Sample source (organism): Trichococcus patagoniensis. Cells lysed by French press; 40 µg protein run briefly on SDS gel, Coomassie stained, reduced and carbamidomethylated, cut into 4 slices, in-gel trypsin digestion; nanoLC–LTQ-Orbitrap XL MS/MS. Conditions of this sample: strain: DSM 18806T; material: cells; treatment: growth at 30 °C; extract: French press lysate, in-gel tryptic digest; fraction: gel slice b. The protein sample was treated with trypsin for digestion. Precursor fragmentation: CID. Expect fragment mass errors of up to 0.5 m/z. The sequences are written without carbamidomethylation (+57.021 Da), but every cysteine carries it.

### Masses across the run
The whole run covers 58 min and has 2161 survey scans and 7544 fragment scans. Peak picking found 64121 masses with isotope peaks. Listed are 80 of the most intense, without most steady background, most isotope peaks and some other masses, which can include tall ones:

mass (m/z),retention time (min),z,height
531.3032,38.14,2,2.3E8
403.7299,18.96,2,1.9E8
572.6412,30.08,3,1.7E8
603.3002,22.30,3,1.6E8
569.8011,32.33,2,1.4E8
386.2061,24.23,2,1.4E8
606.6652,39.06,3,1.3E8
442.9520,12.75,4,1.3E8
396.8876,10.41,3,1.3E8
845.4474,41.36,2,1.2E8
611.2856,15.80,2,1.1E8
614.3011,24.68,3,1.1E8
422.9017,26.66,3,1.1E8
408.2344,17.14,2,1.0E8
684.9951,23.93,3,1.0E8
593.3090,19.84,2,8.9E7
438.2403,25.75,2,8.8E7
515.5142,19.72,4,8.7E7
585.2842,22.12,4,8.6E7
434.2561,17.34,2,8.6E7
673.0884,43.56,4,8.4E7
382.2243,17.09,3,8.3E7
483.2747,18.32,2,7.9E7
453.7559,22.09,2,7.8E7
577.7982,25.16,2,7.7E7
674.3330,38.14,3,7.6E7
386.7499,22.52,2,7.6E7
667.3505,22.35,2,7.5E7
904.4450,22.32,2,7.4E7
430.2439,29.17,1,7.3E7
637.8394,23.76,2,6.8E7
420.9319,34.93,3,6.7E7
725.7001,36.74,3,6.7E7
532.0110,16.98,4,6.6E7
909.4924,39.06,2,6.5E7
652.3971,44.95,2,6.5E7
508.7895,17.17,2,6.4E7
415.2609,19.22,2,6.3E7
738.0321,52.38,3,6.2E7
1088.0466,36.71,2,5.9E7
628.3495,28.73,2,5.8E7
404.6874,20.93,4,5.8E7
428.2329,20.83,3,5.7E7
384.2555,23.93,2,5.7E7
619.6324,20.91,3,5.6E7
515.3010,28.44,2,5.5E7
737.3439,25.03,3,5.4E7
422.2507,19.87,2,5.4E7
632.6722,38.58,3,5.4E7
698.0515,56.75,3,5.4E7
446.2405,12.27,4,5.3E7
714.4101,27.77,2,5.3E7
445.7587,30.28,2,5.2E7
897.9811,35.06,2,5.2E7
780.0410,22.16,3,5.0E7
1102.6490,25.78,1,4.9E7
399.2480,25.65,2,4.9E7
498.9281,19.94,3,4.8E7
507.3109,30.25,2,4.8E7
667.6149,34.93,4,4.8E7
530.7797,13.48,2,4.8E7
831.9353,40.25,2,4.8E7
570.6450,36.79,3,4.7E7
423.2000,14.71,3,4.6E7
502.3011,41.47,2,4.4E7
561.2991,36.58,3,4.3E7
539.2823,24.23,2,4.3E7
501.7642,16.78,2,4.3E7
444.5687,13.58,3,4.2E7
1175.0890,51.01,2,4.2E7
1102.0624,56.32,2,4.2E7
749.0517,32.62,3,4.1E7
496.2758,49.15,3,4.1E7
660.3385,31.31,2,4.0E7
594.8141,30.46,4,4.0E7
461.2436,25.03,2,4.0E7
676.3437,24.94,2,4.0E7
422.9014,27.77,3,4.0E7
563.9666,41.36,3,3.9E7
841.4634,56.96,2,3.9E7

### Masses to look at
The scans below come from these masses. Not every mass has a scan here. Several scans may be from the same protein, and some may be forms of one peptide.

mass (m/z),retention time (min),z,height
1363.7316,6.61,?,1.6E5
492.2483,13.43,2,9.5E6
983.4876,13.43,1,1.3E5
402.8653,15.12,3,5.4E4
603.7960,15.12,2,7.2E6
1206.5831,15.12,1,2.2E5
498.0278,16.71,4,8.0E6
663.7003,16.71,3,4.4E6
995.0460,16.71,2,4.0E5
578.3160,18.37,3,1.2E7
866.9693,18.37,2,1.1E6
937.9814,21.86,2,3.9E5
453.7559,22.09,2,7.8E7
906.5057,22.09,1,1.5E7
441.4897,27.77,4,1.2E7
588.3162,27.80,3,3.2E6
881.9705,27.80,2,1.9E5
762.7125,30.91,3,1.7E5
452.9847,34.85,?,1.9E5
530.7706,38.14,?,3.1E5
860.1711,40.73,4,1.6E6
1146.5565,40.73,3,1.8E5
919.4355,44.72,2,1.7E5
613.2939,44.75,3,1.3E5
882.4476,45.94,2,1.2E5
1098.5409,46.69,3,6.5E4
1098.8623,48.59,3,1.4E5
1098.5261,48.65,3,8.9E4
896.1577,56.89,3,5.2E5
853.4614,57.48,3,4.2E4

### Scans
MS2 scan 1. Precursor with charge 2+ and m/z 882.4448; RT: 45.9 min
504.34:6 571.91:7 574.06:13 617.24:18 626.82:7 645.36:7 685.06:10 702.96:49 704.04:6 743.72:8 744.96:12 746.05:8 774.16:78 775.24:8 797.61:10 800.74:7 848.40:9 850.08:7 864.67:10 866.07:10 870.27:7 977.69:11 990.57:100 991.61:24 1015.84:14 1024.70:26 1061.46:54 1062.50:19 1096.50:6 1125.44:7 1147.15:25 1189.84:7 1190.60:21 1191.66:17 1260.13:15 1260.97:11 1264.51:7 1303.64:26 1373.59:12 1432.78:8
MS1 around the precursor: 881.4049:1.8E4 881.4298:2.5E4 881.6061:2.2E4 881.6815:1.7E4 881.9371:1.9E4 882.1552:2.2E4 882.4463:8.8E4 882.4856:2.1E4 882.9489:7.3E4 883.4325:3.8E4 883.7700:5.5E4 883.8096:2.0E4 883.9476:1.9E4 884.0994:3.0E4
Putative peptide: MEAELEAPYILITDR
Match probability: 0.99
Matched peaks: 504.34 y4, 617.24 y5 +L, 990.57 y8 +PYI, 1061.46 y9 +A, 1190.60 y10 +E, 1303.64 y11 +L, 1432.78 y12 +E, 574.06 b5, 702.96 b6 +E, 774.16 b7 +A, 1373.59 b12, 685.06 b6-H2O, 704.04 b6 isotope, 775.24 b7 isotope, 991.61 y8 isotope, 1062.50 y9 isotope, 1191.66 y10 isotope

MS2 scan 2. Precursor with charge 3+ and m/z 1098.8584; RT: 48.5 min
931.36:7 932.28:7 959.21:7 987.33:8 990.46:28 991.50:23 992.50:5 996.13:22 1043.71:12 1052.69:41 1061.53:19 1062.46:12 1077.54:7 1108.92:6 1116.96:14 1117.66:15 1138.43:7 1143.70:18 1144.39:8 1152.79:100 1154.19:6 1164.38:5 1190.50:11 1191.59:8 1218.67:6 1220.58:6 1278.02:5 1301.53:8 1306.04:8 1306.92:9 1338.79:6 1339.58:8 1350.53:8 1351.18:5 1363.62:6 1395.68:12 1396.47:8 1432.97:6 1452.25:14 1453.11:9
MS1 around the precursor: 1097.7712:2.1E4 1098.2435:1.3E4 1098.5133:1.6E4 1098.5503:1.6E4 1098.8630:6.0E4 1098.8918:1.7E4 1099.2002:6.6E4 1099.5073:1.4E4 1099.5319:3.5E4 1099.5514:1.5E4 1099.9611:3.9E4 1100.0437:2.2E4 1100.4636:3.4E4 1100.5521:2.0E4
Putative peptide: GYLSQYM[Oxidation]VTNNDKMEAELEAPYILITDR via the M+1 peak
Match probability: 0.45
Not ruled out: GYLSQYM[Oxidation]VTNN[Deamidated]DKMEAELEAPYILITDR (confidence 0.10); GYLSQYM[Oxidation]VTN[Deamidated]NDKMEAELEAPYILITDR (confidence 0.10); something unlisted (confidence 0.35)
Matched peaks for the leading candidate: 990.46 y8, 1061.53 y9 +A, 1190.50 y10 +E, 931.36 b16^2+, 996.13 b17^2+ +E, 1052.69 b18^2+ +L, 1116.96 b19^2+ +E, 1152.79 b20^2+ +A, 1339.58 b23^2+ +PYI, 1395.68 b24^2+ +L, 1452.25 b25^2+ +I, 1062.46 y9 isotope, 1191.59 y10 isotope

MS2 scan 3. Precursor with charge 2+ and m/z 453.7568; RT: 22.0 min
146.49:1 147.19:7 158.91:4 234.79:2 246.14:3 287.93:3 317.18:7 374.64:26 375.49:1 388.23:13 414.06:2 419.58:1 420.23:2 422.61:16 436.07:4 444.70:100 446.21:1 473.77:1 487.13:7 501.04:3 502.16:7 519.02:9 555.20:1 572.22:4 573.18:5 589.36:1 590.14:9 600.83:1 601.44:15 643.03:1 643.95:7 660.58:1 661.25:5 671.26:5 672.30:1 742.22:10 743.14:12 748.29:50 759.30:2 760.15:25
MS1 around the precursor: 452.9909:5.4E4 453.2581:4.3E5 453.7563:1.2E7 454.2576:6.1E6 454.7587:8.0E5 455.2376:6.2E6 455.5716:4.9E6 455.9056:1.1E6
Putative peptide: GTFNVAAVK
Match probability: 0.99
Matched peaks: 147.19 y1 +K, 246.14 y2 +V, 317.18 y3 +A, 388.23 y4 +A, 487.13 y5 +V, 601.44 y6 +N, 748.29 y7 +F, 374.64 y7^2+, 158.91 b2 +GT, 420.23 b4 +FN, 519.02 b5 +V, 590.14 b6 +A, 661.25 b7 +A, 760.15 b8 +V, 287.93 b3-H2O, 501.04 b5-H2O, 502.16 b5-NH3, 572.22 b6-H2O, 573.18 b6-NH3, 742.22 b8-H2O, 743.14 b8-NH3, 444.70 prec-H2O^2+

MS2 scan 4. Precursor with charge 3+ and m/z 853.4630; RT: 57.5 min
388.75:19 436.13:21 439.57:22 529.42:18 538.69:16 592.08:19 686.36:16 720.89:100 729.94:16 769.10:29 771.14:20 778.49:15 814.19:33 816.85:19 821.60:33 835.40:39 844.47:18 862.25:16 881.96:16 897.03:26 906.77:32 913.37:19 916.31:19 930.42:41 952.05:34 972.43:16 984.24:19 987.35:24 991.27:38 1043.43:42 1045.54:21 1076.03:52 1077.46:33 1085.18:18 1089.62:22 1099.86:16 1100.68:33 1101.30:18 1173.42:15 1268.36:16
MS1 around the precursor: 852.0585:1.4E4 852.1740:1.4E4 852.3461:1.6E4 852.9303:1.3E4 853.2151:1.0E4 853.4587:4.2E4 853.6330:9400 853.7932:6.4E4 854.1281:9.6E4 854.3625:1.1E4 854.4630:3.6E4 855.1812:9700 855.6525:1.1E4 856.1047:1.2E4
Putative peptide: EM[Oxidation]LQDIAILTGGTVIAEDLGLELK
Match probability: 0.90
Matched peaks: 916.31 y8, 987.35 y9 +A, 1100.68 y10 +I, 906.77 y18^2+, 1085.18 y21^2+ +QDI, 930.42 b8, 1043.43 b9 +L, 729.94 b14^2+, 821.60 b16^2+ +IA, 913.37 b8-NH3, 720.89 b14-H2O^2+, 991.27 b19-H2O^2+

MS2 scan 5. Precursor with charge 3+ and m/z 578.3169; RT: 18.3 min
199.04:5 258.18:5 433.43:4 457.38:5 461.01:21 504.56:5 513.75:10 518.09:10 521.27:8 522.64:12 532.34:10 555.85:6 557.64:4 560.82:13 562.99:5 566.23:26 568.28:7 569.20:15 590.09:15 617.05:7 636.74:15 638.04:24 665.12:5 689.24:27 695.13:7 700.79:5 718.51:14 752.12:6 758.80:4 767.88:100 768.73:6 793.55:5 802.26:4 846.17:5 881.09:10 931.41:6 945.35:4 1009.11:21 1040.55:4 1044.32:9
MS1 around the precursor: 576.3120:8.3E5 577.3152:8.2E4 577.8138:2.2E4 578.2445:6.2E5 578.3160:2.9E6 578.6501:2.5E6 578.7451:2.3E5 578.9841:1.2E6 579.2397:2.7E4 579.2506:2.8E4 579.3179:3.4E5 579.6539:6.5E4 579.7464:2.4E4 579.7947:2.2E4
Putative peptide: VVVTKDSTTIVEGAGEK
Match probability: 0.99
Matched peaks: 461.01 y5, 590.09 y6 +E, 689.24 y7 +V, 802.26 y8 +I, 718.51 y14^2+, 767.88 y15^2+ +V, 199.04 b2 +VV, 931.41 b9, 1044.32 b10 +I, 522.64 b10^2+, 636.74 b12^2+ +VE, 665.12 b13^2+ +G, 700.79 b14^2+ +A, 758.80 y15-H2O^2+, 513.75 b10-H2O^2+

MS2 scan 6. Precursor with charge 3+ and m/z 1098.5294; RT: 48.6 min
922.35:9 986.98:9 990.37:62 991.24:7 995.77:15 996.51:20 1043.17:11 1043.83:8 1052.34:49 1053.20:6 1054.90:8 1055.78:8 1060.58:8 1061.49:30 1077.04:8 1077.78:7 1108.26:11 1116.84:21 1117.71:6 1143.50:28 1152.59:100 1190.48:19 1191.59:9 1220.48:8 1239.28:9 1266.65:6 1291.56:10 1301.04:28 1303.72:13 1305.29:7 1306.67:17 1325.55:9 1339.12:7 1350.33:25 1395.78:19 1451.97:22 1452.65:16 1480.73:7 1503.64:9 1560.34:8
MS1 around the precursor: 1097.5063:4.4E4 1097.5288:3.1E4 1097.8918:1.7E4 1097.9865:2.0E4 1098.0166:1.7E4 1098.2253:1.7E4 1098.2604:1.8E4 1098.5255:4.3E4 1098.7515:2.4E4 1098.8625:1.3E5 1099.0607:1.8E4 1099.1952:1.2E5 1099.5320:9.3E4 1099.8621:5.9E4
Against scan 1, the neutral mass is about 1529.69 Da heavier. The peaks in common include scan 1's y8, y9, y10 and y11.
Putative peptide: GYLSQYM[Oxidation]VTNNDKMEAELEAPYILITDR
Match probability: 0.70
Not ruled out: GYLSQYMVTNNDKM[Oxidation]EAELEAPYILITDR (confidence 0.20)
The peaks do not settle the modification site.
Matched peaks for the leading candidate: 990.37 y8, 1061.49 y9 +A, 1190.48 y10 +E, 1303.72 y11 +L, 1503.64 y13 +AE, 1291.56 y22^2+, 1480.73 y25^2+ +SQY, 995.77 b17^2+, 1052.34 b18^2+ +L, 1116.84 b19^2+ +E, 1152.59 b20^2+ +A, 1339.12 b23^2+ +PYI, 1395.78 b24^2+ +L, 1451.97 b25^2+ +I, 1560.34 b27^2+ +TD, 922.35 b16-H2O^2+, 986.98 b17-H2O^2+, 1143.50 b20-H2O^2+, 1043.83 b18-NH3^2+ or b18-H2O^2+, 991.24 y8 isotope, 1191.59 y10 isotope

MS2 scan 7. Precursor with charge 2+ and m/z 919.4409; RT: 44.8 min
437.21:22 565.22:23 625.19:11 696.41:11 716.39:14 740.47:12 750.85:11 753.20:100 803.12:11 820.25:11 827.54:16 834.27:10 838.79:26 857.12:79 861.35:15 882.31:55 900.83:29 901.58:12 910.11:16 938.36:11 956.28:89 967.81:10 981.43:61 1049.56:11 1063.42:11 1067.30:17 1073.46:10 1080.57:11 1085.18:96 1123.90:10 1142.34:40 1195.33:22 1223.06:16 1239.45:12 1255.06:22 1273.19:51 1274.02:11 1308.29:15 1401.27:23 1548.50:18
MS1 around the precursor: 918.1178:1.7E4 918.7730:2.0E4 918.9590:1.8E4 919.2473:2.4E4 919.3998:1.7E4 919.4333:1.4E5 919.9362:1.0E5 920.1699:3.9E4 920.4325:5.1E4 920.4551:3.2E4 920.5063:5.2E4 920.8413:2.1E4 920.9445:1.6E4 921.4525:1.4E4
Putative peptide: GIETELDVVEGMQFDR
Match probability: 0.99
Matched peaks: 437.21 y3 +FDR, 565.22 y4 +Q, 753.20 y6 +GM, 882.31 y7 +E, 981.43 y8 +V, 1195.33 y10 +DV, 1308.29 y11 +L, 834.27 y14^2+ +ETE, 857.12 b8, 956.28 b9 +V, 1085.18 b10 +E, 1142.34 b11 +G, 1273.19 b12 +M, 1401.27 b13 +Q, 1548.50 b14 +F, 625.19 b6-H2O, 938.36 b9-H2O, 1067.30 b10-H2O, 910.11 prec-H2O^2+, 1274.02 b12 isotope

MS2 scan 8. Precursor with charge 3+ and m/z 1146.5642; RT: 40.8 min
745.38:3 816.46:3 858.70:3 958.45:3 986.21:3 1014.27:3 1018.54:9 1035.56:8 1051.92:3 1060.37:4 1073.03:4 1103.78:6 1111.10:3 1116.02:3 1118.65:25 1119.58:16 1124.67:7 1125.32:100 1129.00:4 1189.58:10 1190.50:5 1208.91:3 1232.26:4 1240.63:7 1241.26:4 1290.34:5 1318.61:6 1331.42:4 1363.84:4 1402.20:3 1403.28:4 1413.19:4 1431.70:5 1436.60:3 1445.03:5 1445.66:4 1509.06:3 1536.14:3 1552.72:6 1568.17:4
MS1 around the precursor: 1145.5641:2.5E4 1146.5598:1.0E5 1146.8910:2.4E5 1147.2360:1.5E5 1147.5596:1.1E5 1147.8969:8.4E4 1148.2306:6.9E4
Putative peptide: GYLSQYM[Oxidation]VTNNDKM[Oxidation]EAELEAPYILITDRK
Match probability: 0.99
Matched peaks: 745.38 y6, 1118.65 y9 +PYI, 1189.58 y10 +A, 1318.61 y11 +E, 1431.70 y12 +L, 816.46 y14^2+ +AE, 1018.54 y17^2+ +KM[Oxidation]E, 1240.63 y21^2+, 1363.84 y23^2+ +M[Oxidation]V, 1445.03 y24^2+ +Y, 1509.06 y25^2+ +Q, 1552.72 y26^2+ +S, 958.45 b8, 1060.37 b18^2+, 1125.32 b19^2+ +E, 1208.91 b21^2+ +AP, 1568.17 b27^2+, 1119.58 y9 isotope, 1190.50 y10 isotope

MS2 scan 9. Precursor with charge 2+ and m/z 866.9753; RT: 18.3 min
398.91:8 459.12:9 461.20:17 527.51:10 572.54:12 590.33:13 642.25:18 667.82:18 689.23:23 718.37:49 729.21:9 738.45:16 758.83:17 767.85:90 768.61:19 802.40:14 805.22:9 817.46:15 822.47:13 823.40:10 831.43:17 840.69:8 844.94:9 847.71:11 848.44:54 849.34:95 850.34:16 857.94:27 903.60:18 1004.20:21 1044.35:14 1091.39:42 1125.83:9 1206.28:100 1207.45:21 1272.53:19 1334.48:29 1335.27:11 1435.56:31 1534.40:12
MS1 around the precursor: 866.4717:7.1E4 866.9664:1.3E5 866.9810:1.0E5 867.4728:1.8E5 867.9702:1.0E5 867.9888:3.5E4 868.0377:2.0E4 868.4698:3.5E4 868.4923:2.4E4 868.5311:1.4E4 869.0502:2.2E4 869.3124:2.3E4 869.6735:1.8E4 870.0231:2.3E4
Same neutral mass as scan 5, in a different charge state and at about the same time. Recurring here: that scan's b10, y5, y6, y7, y8, y14^2+ and y15^2+.
Putative peptide: VVVTKDSTTIVEGAGEK
Match probability: 0.99
Matched peaks: 461.20 y5, 590.33 y6 +E, 689.23 y7 +V, 802.40 y8 +I, 1004.20 y10 +TT, 1091.39 y11 +S, 1206.28 y12 +D, 1334.48 y13 +K, 667.82 y13^2+, 1435.56 y14 +T, 718.37 y14^2+, 1534.40 y15 +V, 767.85 y15^2+, 817.46 y16^2+ +V, 398.91 b4, 642.25 b6 +KD, 729.21 b7 +S, 1044.35 b10 +TTI, 1272.53 b12 +VE, 758.83 y15-H2O^2+, 857.94 prec-H2O^2+, 1207.45 y12 isotope

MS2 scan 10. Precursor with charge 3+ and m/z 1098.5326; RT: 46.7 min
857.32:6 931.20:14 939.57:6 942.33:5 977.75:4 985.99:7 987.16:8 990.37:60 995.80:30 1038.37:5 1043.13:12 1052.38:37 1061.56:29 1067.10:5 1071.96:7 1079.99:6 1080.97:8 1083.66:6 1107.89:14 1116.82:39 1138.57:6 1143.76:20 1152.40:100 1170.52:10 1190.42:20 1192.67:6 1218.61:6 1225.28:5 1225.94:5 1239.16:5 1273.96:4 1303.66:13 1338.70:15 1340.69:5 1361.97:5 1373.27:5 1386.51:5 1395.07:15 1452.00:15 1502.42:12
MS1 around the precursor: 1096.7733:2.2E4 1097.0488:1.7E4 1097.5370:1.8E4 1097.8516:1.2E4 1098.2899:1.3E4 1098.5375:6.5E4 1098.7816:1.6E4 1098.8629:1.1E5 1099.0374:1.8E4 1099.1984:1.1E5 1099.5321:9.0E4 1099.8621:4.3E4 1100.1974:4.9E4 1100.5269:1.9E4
Against scan 1, the neutral mass is about 1529.70 Da heavier. Recurring here: scan 1's y8, y9, y10 and y11.
Putative peptide: GYLSQYMVTNNDKM[Oxidation]EAELEAPYILITDR
Match probability: 0.75
Not ruled out: GYLSQYM[Oxidation]VTNNDKMEAELEAPYILITDR (confidence 0.15)
The peaks do not settle the modification site.
Matched peaks for the leading candidate: 990.37 y8, 1061.56 y9 +A, 1190.42 y10 +E, 1303.66 y11 +L, 1225.94 y21^2+, 1373.27 y23^2+ +YM, 942.33 b8, 1386.51 b12, 931.20 b16^2+, 995.80 b17^2+ +E, 1052.38 b18^2+ +L, 1116.82 b19^2+ +E, 1152.40 b20^2+ +A, 1452.00 b25^2+, 1502.42 b26^2+ +T, 1107.89 b19-H2O^2+, 1043.13 b9 or b18-H2O^2+, 1143.76 b20-H2O^2+ or b20-NH3^2+

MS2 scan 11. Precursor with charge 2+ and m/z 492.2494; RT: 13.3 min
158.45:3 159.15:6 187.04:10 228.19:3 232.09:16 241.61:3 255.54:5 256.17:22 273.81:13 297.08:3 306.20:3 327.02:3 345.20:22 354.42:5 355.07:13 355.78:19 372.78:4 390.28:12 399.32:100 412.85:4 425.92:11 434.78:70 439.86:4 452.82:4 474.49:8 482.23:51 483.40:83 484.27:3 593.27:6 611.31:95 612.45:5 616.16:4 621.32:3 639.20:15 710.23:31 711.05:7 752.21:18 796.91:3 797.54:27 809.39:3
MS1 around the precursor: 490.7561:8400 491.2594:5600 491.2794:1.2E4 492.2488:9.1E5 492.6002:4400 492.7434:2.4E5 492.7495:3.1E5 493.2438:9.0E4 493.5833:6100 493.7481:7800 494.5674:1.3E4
Putative peptide: DASVEHLGR
Match probability: 0.99
Matched peaks: 232.09 y2 +GR, 345.20 y3 +L, 482.23 y4 +H, 241.61 y4^2+, 611.31 y5 +E, 306.20 y5^2+, 710.23 y6 +V, 355.78 y6^2+, 797.54 y7 +S, 399.32 y7^2+, 434.78 y8^2+ +A, 187.04 b2 +DA, 639.20 b6, 752.21 b7 +L, 809.39 b8 +G, 593.27 y5-H2O, 390.28 y7-H2O^2+, 425.92 y8-H2O^2+, 256.17 b3-H2O, 355.07 b4-H2O, 621.32 b6-H2O, 159.15 a2, 483.40 prec-H2O^2+, 612.45 y5 isotope, 711.05 y6 isotope

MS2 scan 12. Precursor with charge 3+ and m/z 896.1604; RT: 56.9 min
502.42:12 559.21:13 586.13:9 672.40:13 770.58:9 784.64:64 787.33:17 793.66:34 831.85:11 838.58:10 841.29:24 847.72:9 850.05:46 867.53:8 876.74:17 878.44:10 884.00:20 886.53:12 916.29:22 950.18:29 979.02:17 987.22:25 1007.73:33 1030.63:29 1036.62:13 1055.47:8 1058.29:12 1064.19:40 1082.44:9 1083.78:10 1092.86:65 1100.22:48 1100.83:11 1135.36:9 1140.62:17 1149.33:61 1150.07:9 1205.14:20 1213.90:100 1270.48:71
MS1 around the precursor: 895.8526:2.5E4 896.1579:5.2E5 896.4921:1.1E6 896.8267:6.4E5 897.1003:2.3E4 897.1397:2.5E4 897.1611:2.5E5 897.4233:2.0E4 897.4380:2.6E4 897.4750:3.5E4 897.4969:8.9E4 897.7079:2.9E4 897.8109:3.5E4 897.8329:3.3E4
Relative to scan 4, the neutral mass is about 128.09 Da heavier. The peaks in common include that scan's y8, y9 and y10. Moved by the same mass, divided by the ion's charge: that scan's b8 to 1058.29 (b9 here), b14^2+ to 793.66 (b15^2+ here).
Putative peptide: KEM[Oxidation]LQDIAILTGGTVIAEDLGLELK
Match probability: 0.99
Matched peaks: 559.21 y5, 672.40 y6 +L, 787.33 y7 +D, 916.29 y8 +E, 987.22 y9 +A, 1100.22 y10 +I, 1058.29 b9, 586.13 b10^2+ +L, 793.66 b15^2+, 850.05 b16^2+ +I, 950.18 b18^2+ +AE, 1007.73 b19^2+ +D, 1064.19 b20^2+ +L, 1092.86 b21^2+ +G, 1149.33 b22^2+ +L, 1213.90 b23^2+ +E, 1270.48 b24^2+ +L, 1082.44 y10-H2O, 784.64 b15-H2O^2+, 841.29 b16-H2O^2+, 1055.47 b20-H2O^2+, 1140.62 b22-H2O^2+, 1205.14 b23-H2O^2+

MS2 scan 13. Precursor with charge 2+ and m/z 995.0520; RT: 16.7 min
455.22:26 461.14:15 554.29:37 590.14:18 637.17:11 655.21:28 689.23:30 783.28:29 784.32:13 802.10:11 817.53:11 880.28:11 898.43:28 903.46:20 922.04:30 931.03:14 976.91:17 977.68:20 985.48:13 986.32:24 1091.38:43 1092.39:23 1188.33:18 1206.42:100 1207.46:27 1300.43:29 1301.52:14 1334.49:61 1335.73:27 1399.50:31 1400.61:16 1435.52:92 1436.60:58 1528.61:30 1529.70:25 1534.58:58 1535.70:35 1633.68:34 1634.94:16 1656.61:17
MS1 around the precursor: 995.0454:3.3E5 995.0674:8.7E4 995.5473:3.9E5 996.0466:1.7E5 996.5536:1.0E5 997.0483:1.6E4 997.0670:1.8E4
Relative to scan 9, this peptide measures about 256.15 Da heavier. The peaks in common include that scan's y7, y8, y11, y12, y13, y14, y15 and y16^2+. Shifted by that mass: that scan's b4 to 655.21 (b7 here), b6 to 898.43 (b9 here), b7 to 985.48 (b10 here), b10 to 1300.43 (b13 here), b12 to 1528.61 (b15 here).
Putative peptide: AGKVVVTKDSTTIVEGAGEK
Match probability: 0.99
Matched peaks: 461.14 y5, 590.14 y6 +E, 689.23 y7 +V, 802.10 y8 +I, 903.46 y9 +T, 1091.38 y11 +ST, 1206.42 y12 +D, 1334.49 y13 +K, 1435.52 y14 +T, 1534.58 y15 +V, 1633.68 y16 +V, 817.53 y16^2+, 931.03 y18^2+ +KV, 455.22 b5, 554.29 b6 +V, 655.21 b7 +T, 783.28 b8 +K, 898.43 b9 +D, 985.48 b10 +S, 1300.43 b13 +TTI, 1399.50 b14 +V, 1528.61 b15 +E, 1656.61 b17 +GA, 1188.33 y12-H2O, 637.17 b7-H2O, 880.28 b9-H2O, 922.04 b19^2+ or y18-H2O^2+, 784.32 b8 isotope, 1092.39 y11 isotope, 1207.46 y12 isotope, 1301.52 b13 isotope, 1400.61 b14 isotope, 1436.60 y14 isotope, 1529.70 b15 isotope, 1535.70 y15 isotope

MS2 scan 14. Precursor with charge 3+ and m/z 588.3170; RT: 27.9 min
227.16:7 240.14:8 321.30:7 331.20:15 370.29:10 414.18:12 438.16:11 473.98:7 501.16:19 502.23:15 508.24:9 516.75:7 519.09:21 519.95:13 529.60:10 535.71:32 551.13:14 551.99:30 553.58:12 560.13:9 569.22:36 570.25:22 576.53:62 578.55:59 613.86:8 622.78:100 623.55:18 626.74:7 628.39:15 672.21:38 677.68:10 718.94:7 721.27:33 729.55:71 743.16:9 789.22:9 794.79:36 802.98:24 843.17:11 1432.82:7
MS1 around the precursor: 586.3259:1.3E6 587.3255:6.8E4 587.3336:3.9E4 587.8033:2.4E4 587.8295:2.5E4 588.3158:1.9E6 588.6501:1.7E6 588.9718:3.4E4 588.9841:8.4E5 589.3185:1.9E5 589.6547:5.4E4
Putative peptide: GTFNVAAVKAPGFGDRR
Match probability: 0.99
Matched peaks: 331.20 y2 +RR, 438.16 y8^2+, 551.99 y10^2+ +VK, 622.78 y12^2+ +AA, 672.21 y13^2+ +V, 729.55 y14^2+ +N, 802.98 y15^2+ +F, 535.71 y15^3+, 569.22 y16^3+ +T, 519.09 b5, 1432.82 b15, 794.79 b16^2+ +R, 578.55 y11-H2O^2+, 613.86 y12-H2O^2+, 501.16 b5-H2O

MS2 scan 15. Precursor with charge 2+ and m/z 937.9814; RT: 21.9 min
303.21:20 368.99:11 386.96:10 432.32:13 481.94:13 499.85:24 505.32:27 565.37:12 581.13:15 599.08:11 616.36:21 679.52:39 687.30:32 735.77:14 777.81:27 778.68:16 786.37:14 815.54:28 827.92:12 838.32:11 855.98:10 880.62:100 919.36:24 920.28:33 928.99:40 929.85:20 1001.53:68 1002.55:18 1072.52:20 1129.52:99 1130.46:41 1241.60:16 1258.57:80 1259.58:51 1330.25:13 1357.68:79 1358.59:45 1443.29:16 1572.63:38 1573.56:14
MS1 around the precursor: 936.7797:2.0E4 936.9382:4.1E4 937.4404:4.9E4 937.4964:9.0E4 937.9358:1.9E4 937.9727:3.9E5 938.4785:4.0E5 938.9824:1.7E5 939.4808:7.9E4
Putative peptide: DSTTIVEGAGEKAAIEQR
Match probability: 0.99
Matched peaks: 303.21 y2 +QR, 432.32 y3 +E, 616.36 y5 +AI, 687.30 y6 +A, 815.54 y7 +K, 1001.53 y9 +GE, 1072.52 y10 +A, 1129.52 y11 +G, 565.37 y11^2+, 1258.57 y12 +E, 1357.68 y13 +V, 679.52 y13^2+, 735.77 y14^2+ +I, 786.37 y15^2+ +T, 880.62 y17^2+ +ST, 1572.63 b16, 827.92 y16-H2O^2+, 1241.60 b13-H2O or y12-NH3, 928.99 prec-H2O^2+, 1002.55 y9 isotope, 1130.46 y11 isotope, 1358.59 y13 isotope, 1573.56 b16 isotope

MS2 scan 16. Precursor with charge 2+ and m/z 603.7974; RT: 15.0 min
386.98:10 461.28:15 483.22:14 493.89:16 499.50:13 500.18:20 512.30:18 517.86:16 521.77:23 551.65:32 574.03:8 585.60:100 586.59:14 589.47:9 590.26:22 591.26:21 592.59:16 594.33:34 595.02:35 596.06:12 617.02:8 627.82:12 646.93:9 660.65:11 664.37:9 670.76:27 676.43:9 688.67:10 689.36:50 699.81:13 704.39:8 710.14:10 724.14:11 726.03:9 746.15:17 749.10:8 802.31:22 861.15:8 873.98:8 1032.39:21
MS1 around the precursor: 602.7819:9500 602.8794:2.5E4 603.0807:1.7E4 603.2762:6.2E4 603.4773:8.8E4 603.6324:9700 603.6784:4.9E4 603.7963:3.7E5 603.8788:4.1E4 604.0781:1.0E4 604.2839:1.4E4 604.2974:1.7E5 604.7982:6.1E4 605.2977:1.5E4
Compared with scan 5, the neutral mass is about 526.35 Da lighter. Recurring here: that scan's y5, y6, y7 and y8.
Putative peptide: DSTTIVEGAGEK
Match probability: 0.90
Matched peaks: 461.28 y5, 590.26 y6 +E, 689.36 y7 +V, 802.31 y8 +I, 746.15 b7, 500.18 b5-H2O, 386.98 b4-H2O or y4-NH3, 595.02 prec-H2O^2+

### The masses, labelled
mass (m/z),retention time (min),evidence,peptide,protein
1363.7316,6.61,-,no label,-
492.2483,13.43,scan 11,DASVEHLGR,groEL
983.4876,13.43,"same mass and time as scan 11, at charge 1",DASVEHLGR,groEL
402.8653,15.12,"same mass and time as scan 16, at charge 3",DSTTIVEGAGEK,groEL
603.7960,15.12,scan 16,DSTTIVEGAGEK,groEL
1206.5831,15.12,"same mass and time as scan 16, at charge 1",DSTTIVEGAGEK,groEL
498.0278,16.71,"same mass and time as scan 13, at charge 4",AGKVVVTKDSTTIVEGAGEK,groEL
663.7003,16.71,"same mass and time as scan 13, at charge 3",AGKVVVTKDSTTIVEGAGEK,groEL
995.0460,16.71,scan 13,AGKVVVTKDSTTIVEGAGEK,groEL
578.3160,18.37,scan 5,VVVTKDSTTIVEGAGEK,groEL
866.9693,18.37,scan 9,VVVTKDSTTIVEGAGEK,groEL
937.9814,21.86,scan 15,DSTTIVEGAGEKAAIEQR,groEL
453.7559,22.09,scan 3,GTFNVAAVK,groEL
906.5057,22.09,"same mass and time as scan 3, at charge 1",GTFNVAAVK,groEL
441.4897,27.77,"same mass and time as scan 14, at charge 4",GTFNVAAVKAPGFGDRR,groEL
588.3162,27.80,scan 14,GTFNVAAVKAPGFGDRR,groEL
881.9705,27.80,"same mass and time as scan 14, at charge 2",GTFNVAAVKAPGFGDRR,groEL
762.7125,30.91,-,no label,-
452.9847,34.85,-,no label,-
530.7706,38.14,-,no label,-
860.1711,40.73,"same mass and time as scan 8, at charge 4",GYLSQYM[Oxidation]VTNNDKM[Oxidation]EAELEAPYILITDRK,groEL
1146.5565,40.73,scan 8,GYLSQYM[Oxidation]VTNNDKM[Oxidation]EAELEAPYILITDRK,groEL
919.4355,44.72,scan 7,GIETELDVVEGMQFDR,groEL
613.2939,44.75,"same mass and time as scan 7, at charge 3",GIETELDVVEGMQFDR,groEL
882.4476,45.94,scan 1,MEAELEAPYILITDR,groEL
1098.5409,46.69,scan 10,GYLSQYMVTNNDKM[Oxidation]EAELEAPYILITDR (site uncertain),groEL
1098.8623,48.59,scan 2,GYLSQYM[Oxidation]VTNNDKMEAELEAPYILITDR via the M+1 peak (only a guess),"groEL, if the peptide is right"
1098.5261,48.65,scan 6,GYLSQYM[Oxidation]VTNNDKMEAELEAPYILITDR (site uncertain),groEL
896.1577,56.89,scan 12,KEM[Oxidation]LQDIAILTGGTVIAEDLGLELK,groEL
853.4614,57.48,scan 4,EM[Oxidation]LQDIAILTGGTVIAEDLGLELK,groEL

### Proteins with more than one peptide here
- Scans 1, 3, 4, 5, 6, 7, 8, 9, 10, 11, 12, 13, 14, 15 and 16: 13 peptides of Chaperonin GroEL (groEL, A0A2T5I8C0). These scans cover residues 180-224 and 267-343 of its 537 residues. Scan 2 may belong here too.